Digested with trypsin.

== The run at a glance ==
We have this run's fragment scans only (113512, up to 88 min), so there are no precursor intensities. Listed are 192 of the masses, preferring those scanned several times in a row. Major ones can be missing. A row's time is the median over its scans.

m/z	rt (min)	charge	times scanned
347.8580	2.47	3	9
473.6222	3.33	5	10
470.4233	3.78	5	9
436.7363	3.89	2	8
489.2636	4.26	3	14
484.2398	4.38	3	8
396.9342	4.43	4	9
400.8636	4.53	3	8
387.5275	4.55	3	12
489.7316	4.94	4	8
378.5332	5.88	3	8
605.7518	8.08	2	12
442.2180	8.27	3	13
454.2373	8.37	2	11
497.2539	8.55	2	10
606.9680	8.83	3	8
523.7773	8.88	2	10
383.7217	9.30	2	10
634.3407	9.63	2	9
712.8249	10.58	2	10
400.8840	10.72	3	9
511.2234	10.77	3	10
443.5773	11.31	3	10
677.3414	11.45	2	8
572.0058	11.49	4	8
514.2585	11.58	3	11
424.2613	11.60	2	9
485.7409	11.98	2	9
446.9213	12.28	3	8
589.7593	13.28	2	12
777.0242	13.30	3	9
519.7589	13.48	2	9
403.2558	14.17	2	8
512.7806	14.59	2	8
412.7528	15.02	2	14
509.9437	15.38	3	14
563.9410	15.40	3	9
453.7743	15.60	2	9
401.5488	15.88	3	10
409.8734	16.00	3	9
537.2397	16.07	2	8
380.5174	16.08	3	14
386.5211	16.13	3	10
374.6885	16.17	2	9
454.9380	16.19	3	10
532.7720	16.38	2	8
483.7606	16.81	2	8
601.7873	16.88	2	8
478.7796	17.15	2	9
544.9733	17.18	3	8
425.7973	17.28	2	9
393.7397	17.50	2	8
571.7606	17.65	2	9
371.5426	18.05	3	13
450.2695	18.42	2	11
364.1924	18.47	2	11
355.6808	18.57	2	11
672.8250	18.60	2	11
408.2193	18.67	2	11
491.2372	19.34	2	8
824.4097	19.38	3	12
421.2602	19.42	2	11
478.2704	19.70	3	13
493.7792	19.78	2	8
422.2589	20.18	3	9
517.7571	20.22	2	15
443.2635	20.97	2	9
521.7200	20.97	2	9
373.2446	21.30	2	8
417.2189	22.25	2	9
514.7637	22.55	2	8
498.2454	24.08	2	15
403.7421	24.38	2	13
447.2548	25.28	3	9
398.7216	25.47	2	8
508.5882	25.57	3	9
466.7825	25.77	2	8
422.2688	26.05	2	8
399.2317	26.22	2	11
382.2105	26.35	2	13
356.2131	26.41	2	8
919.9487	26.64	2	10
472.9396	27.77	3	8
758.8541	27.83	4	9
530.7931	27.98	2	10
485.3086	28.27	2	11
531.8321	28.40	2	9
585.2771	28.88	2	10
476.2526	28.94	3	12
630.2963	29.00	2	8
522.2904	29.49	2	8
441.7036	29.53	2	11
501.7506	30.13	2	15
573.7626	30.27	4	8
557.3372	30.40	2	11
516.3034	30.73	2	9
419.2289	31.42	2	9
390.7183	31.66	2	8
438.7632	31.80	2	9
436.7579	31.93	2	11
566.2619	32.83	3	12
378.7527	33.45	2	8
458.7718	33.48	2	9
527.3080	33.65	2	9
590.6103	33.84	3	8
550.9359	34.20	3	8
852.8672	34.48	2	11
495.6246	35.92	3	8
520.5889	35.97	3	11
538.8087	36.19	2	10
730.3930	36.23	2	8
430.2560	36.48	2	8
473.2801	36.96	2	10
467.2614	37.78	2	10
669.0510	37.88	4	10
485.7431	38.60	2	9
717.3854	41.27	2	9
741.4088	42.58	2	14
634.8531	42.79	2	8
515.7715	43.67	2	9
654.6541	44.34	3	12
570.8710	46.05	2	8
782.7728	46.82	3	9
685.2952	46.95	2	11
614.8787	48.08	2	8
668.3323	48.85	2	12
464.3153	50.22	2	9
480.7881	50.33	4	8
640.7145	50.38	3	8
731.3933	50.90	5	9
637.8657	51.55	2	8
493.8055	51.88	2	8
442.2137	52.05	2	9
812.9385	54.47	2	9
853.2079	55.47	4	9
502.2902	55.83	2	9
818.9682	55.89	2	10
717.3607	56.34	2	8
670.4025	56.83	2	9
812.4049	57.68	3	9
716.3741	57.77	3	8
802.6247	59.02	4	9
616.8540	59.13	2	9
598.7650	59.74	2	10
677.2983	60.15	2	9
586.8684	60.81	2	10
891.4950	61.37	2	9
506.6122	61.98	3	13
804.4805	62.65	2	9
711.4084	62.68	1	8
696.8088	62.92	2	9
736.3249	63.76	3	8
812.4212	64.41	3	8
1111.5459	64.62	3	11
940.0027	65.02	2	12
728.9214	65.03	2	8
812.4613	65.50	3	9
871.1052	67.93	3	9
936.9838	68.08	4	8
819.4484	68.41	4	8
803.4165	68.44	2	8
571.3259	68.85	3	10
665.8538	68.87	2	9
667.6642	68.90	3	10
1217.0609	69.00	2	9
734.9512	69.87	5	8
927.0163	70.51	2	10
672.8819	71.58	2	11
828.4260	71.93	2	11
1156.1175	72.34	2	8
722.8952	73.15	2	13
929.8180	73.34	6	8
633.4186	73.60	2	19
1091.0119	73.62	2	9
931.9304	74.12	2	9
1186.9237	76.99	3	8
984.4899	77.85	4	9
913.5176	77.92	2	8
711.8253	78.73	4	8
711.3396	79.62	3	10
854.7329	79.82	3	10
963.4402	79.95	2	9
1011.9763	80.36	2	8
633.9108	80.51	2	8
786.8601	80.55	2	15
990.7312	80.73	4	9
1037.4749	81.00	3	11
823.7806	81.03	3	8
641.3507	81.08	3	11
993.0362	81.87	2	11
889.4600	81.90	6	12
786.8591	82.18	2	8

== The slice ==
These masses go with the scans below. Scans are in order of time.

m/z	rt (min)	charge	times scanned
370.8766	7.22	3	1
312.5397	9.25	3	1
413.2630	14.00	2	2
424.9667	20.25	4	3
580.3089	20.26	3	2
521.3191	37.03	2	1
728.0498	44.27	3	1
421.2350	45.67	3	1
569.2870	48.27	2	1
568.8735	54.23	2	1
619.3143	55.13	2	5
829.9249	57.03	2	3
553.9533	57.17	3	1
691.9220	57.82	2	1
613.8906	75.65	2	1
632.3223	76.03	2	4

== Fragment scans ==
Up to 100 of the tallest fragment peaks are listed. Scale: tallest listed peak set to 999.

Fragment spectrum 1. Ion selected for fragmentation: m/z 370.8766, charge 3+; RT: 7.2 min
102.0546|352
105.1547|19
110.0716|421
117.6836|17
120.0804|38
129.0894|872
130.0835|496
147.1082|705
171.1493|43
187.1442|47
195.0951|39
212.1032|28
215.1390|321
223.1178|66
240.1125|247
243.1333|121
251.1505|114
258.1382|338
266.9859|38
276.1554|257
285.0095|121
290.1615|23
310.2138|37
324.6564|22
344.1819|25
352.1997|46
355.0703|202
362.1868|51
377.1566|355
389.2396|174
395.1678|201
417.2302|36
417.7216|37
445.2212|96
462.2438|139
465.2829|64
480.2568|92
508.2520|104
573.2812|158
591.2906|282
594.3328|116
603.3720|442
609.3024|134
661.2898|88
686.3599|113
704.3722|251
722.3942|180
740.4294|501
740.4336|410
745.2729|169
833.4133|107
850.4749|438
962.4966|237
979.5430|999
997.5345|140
Labelled peaks: 276.1554: y2; 389.2396: y3; 603.3720: y5; 740.4294: y6; 997.5345: y8; 243.1333: b2; 508.2520: b4; 850.4749: y7-H2O; 704.3722: b6-H2O; 215.1390: a2; 480.2568: a4; 344.1819: int TLE; 352.1997: int HLT; 377.1566: int EQH-H2O; 395.1678: int EQH; 465.2829: int HLTL; 102.0546: Imm-E; 110.0716: Imm-H
Rank 1: IEQHLTLEK - firm

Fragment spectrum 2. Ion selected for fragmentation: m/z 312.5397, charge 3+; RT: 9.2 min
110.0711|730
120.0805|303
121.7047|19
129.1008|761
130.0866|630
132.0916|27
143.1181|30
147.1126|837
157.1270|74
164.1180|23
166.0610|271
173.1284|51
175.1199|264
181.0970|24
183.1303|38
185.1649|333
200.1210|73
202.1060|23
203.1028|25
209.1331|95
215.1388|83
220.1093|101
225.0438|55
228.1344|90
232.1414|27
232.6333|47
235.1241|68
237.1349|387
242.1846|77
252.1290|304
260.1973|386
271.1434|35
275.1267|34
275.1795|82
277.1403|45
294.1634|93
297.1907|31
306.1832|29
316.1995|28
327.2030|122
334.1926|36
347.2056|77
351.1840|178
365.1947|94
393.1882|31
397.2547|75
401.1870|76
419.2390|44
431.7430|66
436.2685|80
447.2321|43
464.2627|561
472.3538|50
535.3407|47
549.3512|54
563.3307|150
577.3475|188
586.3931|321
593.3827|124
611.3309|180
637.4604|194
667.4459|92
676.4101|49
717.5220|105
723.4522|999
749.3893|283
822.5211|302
Labelled peaks: 147.1126: y1; 260.1973: y2; 472.3538: y4; 586.3931: y5; 723.4522: y6; 822.5211: y7; 464.2627: b4; 232.6333: b4++; 577.3475: b5; 676.4101: b6; 129.1008: y1-H2O; 130.0866: y1-NH3; 242.1846: y2-H2O; 447.2321: b4-NH3; 185.1649: a2; 436.2685: a4; 549.3512: a5; 228.1344: int NL; 237.1349: int VH; 327.2030: int NLV; 365.1947: int HNL; 110.0711: Imm-H
Rank 1: IVHNLVLK - firm

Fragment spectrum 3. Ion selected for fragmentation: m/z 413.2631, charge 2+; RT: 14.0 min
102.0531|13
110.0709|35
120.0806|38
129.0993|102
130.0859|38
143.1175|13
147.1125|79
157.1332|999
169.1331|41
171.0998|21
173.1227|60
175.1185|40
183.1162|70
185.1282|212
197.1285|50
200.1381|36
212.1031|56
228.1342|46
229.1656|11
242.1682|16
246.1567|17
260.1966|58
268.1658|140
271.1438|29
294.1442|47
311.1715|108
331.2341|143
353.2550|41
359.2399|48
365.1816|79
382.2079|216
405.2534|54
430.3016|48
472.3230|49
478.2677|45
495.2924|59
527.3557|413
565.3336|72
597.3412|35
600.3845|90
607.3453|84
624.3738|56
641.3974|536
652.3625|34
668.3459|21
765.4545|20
Labelled peaks: 147.1125: y1; 260.1966: y2; 331.2341: y3; 430.3016: y4; 527.3557: y5; 641.3974: y6; 185.1282: b2; 495.2924: b5; 130.0859: y1-NH3; 624.3738: y6-NH3; 478.2677: b5-NH3; 157.1332: a2; 169.1331: int PV-CO; 197.1285: int PV; 200.1381: int IN-CO; 212.1031: int NP; 228.1342: int IN; 268.1658: int PVA; 311.1715: int NPV; 382.2079: int NPVA
Rank 1: AINPVAIK - firm

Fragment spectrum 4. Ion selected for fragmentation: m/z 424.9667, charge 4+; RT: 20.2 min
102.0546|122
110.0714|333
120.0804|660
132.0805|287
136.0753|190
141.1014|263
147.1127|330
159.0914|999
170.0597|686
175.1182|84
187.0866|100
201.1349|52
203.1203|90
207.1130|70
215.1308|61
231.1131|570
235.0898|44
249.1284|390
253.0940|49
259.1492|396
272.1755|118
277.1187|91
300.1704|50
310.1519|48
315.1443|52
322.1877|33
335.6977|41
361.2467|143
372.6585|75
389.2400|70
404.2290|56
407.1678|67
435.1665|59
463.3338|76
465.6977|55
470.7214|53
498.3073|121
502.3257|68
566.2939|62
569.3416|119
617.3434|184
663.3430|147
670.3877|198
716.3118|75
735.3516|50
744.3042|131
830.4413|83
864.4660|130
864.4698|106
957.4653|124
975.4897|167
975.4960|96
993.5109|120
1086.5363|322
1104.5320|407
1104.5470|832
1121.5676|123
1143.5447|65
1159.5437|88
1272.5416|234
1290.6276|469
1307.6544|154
Labelled peaks: 147.1127: y1; 361.2467: y3; 498.3073: y4; 569.3416: y5; 670.3877: y6; 335.6977: y6++; 404.2290: y7++; 864.4698: y8; 993.5109: y9; 1121.5676: y10; 1307.6544: y11; 277.1187: b2; 975.4960: y9-H2O; 1104.5470: y10-NH3; 1290.6276: y11-NH3; 102.0546: a1; 272.1755: int LW-CO; 300.1704: int LW; 310.1519: int HTA; 315.1443: int WQ; 322.1877: int AHL; 110.0714: Imm-H; 120.0804: Imm-F; 159.0914: Imm-W
Rank 1: EFLWQEGHTAHLTK - firm

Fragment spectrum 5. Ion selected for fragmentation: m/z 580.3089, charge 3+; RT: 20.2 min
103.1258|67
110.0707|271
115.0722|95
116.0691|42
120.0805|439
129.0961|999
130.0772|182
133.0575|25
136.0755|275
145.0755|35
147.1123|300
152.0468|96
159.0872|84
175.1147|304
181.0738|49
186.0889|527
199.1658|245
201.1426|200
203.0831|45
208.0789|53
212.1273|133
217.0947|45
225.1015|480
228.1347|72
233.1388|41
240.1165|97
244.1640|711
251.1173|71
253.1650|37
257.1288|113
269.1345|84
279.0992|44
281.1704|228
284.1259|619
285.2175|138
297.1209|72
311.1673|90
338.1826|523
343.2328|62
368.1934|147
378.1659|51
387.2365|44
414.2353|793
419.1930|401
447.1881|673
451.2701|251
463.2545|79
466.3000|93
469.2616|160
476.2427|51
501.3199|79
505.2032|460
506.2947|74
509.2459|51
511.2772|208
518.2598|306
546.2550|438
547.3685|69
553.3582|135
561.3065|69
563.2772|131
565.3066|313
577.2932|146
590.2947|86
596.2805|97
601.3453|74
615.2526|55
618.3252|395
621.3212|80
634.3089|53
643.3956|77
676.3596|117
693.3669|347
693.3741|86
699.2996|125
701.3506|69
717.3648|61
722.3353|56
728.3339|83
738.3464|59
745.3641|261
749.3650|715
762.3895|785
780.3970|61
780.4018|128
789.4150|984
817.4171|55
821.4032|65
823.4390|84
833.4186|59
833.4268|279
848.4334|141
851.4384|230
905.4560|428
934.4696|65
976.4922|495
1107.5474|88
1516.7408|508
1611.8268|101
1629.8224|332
Labelled peaks: 147.1123: y1; 244.1640: y2; 343.2328: y3; 506.2947: y4; 621.3212: y5; 311.1673: y5++; 789.4150: y7; 225.1015: b2; 338.1826: b3; 451.2701: b4; 565.3066: b5; 693.3669: b6; 780.4018: b7; 851.4384: b8; 762.3895: b7-H2O; 833.4268: b8-H2O; 823.4390: a8; 284.1259: int PAD; 378.1659: int DYV; 447.1881: int PADY; 546.2550: int PADYV; 110.0707: Imm-H; 136.0755: Imm-Y
Rank 1: SHIINQSAVPADYVPK - firm
Likely also present: GQAGVM[+15.9949]GFPGPK, 2+, precursor 581.29. Ions: 186.0889: b2; 749.3650: y7; 848.4334: y8; 905.4560: y9; 976.4922: y10

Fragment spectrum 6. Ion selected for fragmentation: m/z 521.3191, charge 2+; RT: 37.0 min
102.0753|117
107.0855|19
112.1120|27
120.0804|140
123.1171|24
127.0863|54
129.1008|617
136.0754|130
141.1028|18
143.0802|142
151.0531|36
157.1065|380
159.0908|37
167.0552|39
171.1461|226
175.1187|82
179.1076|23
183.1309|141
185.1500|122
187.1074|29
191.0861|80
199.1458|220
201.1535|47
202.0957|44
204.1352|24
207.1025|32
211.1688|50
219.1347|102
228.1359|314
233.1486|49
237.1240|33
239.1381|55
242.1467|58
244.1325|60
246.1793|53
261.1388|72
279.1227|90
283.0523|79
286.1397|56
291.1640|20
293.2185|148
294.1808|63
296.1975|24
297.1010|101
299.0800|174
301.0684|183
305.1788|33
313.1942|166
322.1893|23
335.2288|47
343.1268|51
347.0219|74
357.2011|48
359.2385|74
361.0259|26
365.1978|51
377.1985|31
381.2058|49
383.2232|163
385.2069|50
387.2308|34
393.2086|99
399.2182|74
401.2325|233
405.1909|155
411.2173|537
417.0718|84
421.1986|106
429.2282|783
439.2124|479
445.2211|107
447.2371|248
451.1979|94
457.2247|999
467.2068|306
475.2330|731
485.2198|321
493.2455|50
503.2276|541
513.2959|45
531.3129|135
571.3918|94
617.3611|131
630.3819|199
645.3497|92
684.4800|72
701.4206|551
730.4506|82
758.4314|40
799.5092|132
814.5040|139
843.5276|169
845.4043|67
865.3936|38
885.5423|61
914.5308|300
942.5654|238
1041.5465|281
Labelled peaks: 246.1793: y2; 531.3129: y5; 630.3819: y6; 701.4206: y7; 814.5040: y8; 885.5423: y9; 942.5654: y10; 228.1359: b3; 129.1008: a2
Rank 1: VGAIAVGDLVK - good

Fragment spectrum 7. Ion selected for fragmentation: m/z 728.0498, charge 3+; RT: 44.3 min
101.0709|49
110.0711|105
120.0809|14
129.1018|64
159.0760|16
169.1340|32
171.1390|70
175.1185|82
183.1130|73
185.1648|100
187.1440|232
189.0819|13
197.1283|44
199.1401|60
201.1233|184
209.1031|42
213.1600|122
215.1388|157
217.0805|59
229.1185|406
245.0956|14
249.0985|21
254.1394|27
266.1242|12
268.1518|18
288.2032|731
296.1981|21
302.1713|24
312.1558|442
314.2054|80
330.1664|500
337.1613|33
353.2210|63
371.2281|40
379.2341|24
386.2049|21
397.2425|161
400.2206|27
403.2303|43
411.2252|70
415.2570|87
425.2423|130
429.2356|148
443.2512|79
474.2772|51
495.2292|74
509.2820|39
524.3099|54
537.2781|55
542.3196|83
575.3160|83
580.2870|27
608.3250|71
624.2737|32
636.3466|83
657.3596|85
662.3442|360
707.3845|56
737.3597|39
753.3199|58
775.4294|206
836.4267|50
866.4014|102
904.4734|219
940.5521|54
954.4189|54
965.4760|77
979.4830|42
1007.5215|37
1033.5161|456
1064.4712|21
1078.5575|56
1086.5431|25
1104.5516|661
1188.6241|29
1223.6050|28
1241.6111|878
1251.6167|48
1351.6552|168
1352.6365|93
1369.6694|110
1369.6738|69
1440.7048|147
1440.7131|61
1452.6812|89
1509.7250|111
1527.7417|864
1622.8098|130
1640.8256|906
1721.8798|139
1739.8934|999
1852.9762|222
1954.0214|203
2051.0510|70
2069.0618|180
Labelled peaks: 175.1185: y1; 288.2032: y2; 403.2303: y3; 575.3160: y5; 662.3442: y6; 775.4294: y7; 904.4734: y8; 1033.5161: y9; 1104.5516: y10; 1241.6111: y11; 1369.6694: y12; 1440.7048: y13; 1527.7417: y14; 1640.8256: y15; 1739.8934: y16; 1852.9762: y17; 1954.0214: y18; 2069.0618: y19; 229.1185: b2; 330.1664: b3; 443.2512: b4; 542.3196: b5; 386.2049: y3-NH3; 1086.5431: y10-H2O; 1223.6050: y11-H2O; 1351.6552: y12-H2O; 1352.6365: y12-NH3; 1509.7250: y14-H2O; 1622.8098: y15-H2O; 1721.8798: y16-H2O; 2051.0510: y19-H2O; 312.1558: b3-H2O; 425.2423: b4-H2O; 524.3099: b5-H2O; 201.1233: a2; 302.1713: a3; 415.2570: a4; 159.0760: int SA; 185.1648: int IV-CO; 187.1440: int TI-CO; 197.1283: int TI-H2O; 209.1031: int HA; 213.1600: int IV; 215.1388: int TI; 217.0805: int DT; 266.1242: int QH; 296.1981: int TIV-H2O; 314.2054: int TIV; 337.1613: int AQH; 371.2281: int VISA; 400.2206: int ISAQ; 429.2356: int DTIV; 101.0709: Imm-Q; 110.0711: Imm-H
Rank 1: IDTIVISAQHAEEISTADLR - firm

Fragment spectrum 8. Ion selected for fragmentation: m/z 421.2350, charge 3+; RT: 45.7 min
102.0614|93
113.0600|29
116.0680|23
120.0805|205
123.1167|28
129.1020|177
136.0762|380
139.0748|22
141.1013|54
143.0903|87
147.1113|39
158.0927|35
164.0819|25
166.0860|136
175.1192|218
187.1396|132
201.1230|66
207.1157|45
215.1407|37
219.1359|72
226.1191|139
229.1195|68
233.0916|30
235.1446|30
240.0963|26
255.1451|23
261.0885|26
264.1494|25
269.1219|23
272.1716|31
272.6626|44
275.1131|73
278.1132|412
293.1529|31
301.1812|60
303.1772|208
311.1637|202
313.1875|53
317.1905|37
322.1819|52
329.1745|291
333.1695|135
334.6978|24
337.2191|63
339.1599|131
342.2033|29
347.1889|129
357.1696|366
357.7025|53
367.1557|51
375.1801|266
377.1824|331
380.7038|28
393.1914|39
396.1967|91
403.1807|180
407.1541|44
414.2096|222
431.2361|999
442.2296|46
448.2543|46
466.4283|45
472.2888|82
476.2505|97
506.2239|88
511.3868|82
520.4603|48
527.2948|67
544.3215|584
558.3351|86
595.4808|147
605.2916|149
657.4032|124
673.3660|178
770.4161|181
Labelled peaks: 175.1192: y1; 303.1772: y2; 431.2361: y3; 544.3215: y4; 272.6626: y4++; 657.4032: y5; 278.1132: b2; 377.1824: b3; 476.2505: b4; 605.2916: b5; 158.0927: y1-NH3; 414.2096: y3-NH3; 527.2948: y4-NH3; 264.1494: y4-NH3++; 261.0885: b2-NH3; 448.2543: a4; 201.1230: int VE-CO; 229.1195: int VE; 313.1875: int NVV; 342.2033: int VEI; 442.2296: int NVVE; 136.0762: Imm-Y
Rank 1: YNVVEILQQR - firm

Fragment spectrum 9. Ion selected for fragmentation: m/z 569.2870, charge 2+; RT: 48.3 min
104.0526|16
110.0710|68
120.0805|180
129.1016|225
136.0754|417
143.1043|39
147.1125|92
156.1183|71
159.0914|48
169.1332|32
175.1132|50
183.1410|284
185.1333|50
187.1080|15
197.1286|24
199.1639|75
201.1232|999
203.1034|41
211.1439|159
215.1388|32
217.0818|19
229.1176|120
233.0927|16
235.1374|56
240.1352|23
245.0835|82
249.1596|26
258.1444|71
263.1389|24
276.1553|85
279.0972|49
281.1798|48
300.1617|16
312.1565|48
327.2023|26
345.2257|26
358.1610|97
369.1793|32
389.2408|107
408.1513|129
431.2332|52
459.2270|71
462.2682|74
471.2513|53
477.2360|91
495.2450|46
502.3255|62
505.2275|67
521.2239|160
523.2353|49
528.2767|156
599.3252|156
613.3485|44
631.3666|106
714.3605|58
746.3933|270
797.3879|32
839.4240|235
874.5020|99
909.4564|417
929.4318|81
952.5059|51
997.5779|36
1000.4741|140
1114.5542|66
Labelled peaks: 147.1125: y1; 276.1553: y2; 389.2408: y3; 502.3255: y4; 631.3666: y5; 746.3933: y6; 909.4564: y7; 229.1176: b2; 129.1016: y1-H2O; 258.1444: y2-H2O; 201.1232: a2; 279.0972: int YD; 358.1610: int DEL; 521.2239: int LYDE; 136.0754: Imm-Y
Rank 1: DLYDELIEK - firm

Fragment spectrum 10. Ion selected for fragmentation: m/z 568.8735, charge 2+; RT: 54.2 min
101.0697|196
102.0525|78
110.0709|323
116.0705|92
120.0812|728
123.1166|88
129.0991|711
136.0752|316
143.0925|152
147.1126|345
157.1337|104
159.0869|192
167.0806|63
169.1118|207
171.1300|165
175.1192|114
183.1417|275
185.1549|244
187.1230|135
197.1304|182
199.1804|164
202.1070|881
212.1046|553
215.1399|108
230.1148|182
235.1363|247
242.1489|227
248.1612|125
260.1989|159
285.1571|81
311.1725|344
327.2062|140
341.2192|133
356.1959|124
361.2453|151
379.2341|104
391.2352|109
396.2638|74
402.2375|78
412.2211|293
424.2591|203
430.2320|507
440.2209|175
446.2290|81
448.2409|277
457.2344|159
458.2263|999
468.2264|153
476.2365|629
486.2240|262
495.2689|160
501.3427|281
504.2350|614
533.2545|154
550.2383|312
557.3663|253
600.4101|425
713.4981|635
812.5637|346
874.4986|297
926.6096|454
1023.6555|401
Labelled peaks: 147.1126: y1; 260.1989: y2; 501.3427: y4; 600.4101: y5; 713.4981: y6; 812.5637: y7; 926.6096: y8; 1023.6555: y9; 424.2591: b4; 396.2638: a4
Rank 1: LPNVLVIQLK - firm

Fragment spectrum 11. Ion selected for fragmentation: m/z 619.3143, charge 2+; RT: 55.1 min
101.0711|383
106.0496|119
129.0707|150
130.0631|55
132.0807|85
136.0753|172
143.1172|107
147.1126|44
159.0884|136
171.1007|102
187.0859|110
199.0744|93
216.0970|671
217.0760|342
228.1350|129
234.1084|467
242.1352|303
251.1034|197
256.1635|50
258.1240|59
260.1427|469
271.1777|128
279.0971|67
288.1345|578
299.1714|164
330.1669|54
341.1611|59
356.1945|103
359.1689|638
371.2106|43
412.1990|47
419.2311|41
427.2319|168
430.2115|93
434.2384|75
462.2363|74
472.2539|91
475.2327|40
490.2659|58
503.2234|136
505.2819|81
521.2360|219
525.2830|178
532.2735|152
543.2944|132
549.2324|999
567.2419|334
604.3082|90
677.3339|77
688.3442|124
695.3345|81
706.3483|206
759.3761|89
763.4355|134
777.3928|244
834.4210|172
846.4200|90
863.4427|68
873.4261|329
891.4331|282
Labelled peaks: 106.0496: y1; 234.1084: y2; 532.2735: y6; 695.3345: y7; 288.1345: b2; 359.1689: b3; 472.2539: b4; 543.2944: b5; 706.3483: b6; 777.3928: b7; 834.4210: b8; 891.4331: b9; 216.0970: y2-H2O; 330.1669: y3-NH3; 677.3339: y7-H2O; 341.1611: b3-H2O; 525.2830: b5-H2O; 688.3442: b6-H2O; 759.3761: b7-H2O; 873.4261: b9-H2O; 260.1427: a2; 863.4427: a9; 228.1350: int GGL; 256.1635: int ALA; 258.1240: int WA; 299.1714: int GLQ; 356.1945: int GGLQ; 371.2106: int WAL; 419.2311: int ALAY; 101.0711: Imm-Q; 136.0753: Imm-Y
Rank 1: TWALAYAGGLQS - firm

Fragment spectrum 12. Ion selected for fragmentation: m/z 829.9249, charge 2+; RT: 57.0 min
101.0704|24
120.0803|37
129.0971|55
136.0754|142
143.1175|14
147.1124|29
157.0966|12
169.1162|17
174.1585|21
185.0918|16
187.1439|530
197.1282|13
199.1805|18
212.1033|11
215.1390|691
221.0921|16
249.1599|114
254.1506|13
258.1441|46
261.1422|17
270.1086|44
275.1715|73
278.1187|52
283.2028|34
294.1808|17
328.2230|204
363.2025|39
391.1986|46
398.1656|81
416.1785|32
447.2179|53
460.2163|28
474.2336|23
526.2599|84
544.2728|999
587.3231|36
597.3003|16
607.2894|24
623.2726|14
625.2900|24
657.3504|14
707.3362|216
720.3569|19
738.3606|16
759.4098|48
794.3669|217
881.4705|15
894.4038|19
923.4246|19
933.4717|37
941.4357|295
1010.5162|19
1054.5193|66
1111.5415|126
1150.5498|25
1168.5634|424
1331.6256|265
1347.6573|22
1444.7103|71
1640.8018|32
Labelled peaks: 147.1124: y1; 275.1715: y2; 447.2179: y4; 544.2728: y5; 707.3362: y6; 794.3669: y7; 941.4357: y8; 1054.5193: y9; 1111.5415: y10; 1168.5634: y11; 1331.6256: y12; 1444.7103: y13; 215.1390: b2; 328.2230: b3; 258.1441: y2-NH3; 526.2599: y5-H2O; 923.4246: y8-H2O; 1150.5498: y11-H2O; 197.1282: b2-H2O; 587.3231: b6-H2O; 187.1439: a2; 221.0921: int YG; 270.1086: int PGD; 391.1986: int LYGG; 398.1656: int PGDQ; 101.0704: Imm-Q; 120.0803: Imm-F; 136.0754: Imm-Y
Rank 1: TLLYGGLFSYPGDQK - firm

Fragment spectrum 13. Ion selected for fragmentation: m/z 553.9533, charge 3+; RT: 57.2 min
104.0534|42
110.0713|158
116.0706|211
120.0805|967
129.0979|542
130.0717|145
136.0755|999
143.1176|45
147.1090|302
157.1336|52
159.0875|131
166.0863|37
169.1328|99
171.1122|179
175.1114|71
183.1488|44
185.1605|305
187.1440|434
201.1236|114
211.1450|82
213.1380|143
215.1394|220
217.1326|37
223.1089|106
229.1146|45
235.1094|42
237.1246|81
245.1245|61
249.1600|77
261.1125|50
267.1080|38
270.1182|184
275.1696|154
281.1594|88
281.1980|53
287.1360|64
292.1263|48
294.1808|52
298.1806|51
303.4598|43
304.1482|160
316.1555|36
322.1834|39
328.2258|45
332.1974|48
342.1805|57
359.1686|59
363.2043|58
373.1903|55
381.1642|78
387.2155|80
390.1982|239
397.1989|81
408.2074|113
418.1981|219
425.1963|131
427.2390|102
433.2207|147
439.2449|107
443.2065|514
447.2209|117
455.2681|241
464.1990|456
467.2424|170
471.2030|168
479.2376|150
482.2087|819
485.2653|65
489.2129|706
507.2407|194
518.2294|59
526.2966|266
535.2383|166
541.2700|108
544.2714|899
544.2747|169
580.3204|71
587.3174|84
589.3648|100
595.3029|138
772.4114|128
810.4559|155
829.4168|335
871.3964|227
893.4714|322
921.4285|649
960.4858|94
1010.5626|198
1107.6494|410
Labelled peaks: 275.1696: y2; 390.1982: y3; 447.2209: y4; 544.2714: y5; 215.1394: b2; 328.2258: b3; 587.3174: b6-H2O; 187.1440: a2; 120.0805: Imm-F; 136.0755: Imm-Y
Rank 1: TLLYGGLFSYPGDQK picked at isotope +1 - fair

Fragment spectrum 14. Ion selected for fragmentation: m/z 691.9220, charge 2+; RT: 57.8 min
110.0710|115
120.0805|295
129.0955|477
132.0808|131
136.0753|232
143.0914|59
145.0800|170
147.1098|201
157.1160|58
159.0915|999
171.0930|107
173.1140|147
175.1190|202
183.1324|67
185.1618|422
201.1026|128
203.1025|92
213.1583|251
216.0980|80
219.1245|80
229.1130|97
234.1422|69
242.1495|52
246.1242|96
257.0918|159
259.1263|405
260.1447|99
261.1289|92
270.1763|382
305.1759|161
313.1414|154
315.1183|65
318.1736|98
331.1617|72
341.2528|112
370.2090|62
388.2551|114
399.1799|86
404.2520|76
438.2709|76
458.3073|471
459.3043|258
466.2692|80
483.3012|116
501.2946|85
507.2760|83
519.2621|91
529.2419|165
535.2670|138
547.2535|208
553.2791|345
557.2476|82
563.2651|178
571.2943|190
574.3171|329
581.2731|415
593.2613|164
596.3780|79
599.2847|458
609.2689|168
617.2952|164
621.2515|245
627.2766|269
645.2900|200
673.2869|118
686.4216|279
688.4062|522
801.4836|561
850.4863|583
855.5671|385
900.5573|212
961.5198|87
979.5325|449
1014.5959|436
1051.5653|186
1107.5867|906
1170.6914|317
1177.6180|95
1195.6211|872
Labelled peaks: 234.1422: y2; 305.1759: y3; 404.2520: y4; 688.4062: y7; 801.4836: y8; 900.5573: y9; 1014.5959: y10; 1170.6914: y12; 213.1583: b2; 270.1763: b3; 483.3012: b5; 466.2692: b5-NH3; 185.1618: a2; 370.2090: int GVNV
Rank 1: VLGVNVLGNLVASK - firm

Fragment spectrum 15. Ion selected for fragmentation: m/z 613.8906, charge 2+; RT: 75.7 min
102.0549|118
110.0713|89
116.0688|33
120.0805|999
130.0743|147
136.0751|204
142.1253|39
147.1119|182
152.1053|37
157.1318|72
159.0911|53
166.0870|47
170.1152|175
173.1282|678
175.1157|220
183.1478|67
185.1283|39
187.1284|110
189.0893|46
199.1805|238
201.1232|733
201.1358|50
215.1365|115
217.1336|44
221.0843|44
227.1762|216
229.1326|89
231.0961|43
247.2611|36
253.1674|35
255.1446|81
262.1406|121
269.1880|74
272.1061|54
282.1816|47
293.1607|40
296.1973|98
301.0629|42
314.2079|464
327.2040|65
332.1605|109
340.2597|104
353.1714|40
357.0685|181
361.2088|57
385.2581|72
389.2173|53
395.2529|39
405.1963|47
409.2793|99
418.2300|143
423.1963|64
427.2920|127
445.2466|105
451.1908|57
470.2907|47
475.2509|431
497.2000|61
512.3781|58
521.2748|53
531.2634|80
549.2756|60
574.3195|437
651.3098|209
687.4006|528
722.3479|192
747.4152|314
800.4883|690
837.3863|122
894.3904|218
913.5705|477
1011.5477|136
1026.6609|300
Labelled peaks: 147.1119: y1; 262.1406: y2; 361.2088: y3; 418.2300: y4; 475.2509: y5; 574.3195: y6; 687.4006: y7; 800.4883: y8; 913.5705: y9; 1026.6609: y10; 201.1232: b2; 314.2079: b3; 427.2920: b4; 296.1973: b3-H2O; 409.2793: b4-H2O; 173.1282: a2; 199.1805: int LL-CO; 227.1762: int LL; 327.2040: int LVGG; 340.2597: int LLL
Rank 1: SLLLLLVGGVDK - firm

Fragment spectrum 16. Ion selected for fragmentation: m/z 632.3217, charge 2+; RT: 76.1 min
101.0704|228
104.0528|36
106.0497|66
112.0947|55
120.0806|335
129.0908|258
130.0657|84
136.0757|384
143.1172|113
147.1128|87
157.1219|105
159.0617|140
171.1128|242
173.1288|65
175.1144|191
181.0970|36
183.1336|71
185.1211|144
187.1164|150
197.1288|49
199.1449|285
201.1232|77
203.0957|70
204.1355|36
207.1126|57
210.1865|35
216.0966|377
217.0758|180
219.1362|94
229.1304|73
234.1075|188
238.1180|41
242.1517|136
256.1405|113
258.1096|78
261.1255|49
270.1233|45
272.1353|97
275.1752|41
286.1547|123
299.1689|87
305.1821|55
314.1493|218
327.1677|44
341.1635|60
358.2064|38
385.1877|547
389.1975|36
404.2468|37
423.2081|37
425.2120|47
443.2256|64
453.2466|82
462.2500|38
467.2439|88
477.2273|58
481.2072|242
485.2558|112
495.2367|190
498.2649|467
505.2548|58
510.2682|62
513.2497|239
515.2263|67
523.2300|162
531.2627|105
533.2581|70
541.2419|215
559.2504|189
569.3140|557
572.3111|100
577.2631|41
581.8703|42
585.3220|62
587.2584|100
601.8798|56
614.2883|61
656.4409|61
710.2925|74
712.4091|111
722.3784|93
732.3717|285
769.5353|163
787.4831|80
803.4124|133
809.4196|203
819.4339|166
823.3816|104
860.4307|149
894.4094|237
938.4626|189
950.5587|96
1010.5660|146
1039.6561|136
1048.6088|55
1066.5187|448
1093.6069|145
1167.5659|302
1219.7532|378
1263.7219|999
Compared with scan 11, this peptide measures about 26.01 Da heavier. Shared peaks include that scan's y1 and y2. Shifted by that mass: scan 11's b2 to 314.1493, b3 to 385.1877, b4 to 498.2649, b5 to 569.3140, b6 to 732.3717.
Labelled peaks: 106.0497: y1; 234.1075: y2; 314.1493: b2; 385.1877: b3; 498.2649: b4; 569.3140: b5; 732.3717: b6; 803.4124: b7; 860.4307: b8; 216.0966: y2-H2O; 443.2256: y5-H2O; 286.1547: a2; 299.1689: int GLQ; 101.0704: Imm-Q; 136.0757: Imm-Y
Rank 1: [+26.0157]-TWALAYAGGLQS - good

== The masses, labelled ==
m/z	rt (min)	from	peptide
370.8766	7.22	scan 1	IEQHLTLEK
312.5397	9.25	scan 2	IVHNLVLK
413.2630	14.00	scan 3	AINPVAIK
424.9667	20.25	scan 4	EFLWQEGHTAHLTK
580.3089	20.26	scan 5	SHIINQSAVPADYVPK
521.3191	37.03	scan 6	VGAIAVGDLVK
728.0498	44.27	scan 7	IDTIVISAQHAEEISTADLR
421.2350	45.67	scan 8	YNVVEILQQR
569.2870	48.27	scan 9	DLYDELIEK
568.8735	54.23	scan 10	LPNVLVIQLK
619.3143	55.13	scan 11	TWALAYAGGLQS
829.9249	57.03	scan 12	TLLYGGLFSYPGDQK
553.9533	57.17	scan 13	TLLYGGLFSYPGDQK picked at isotope +1 (uncertain)
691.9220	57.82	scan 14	VLGVNVLGNLVASK
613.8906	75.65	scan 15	SLLLLLVGGVDK
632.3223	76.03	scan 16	[+26.0157]-TWALAYAGGLQS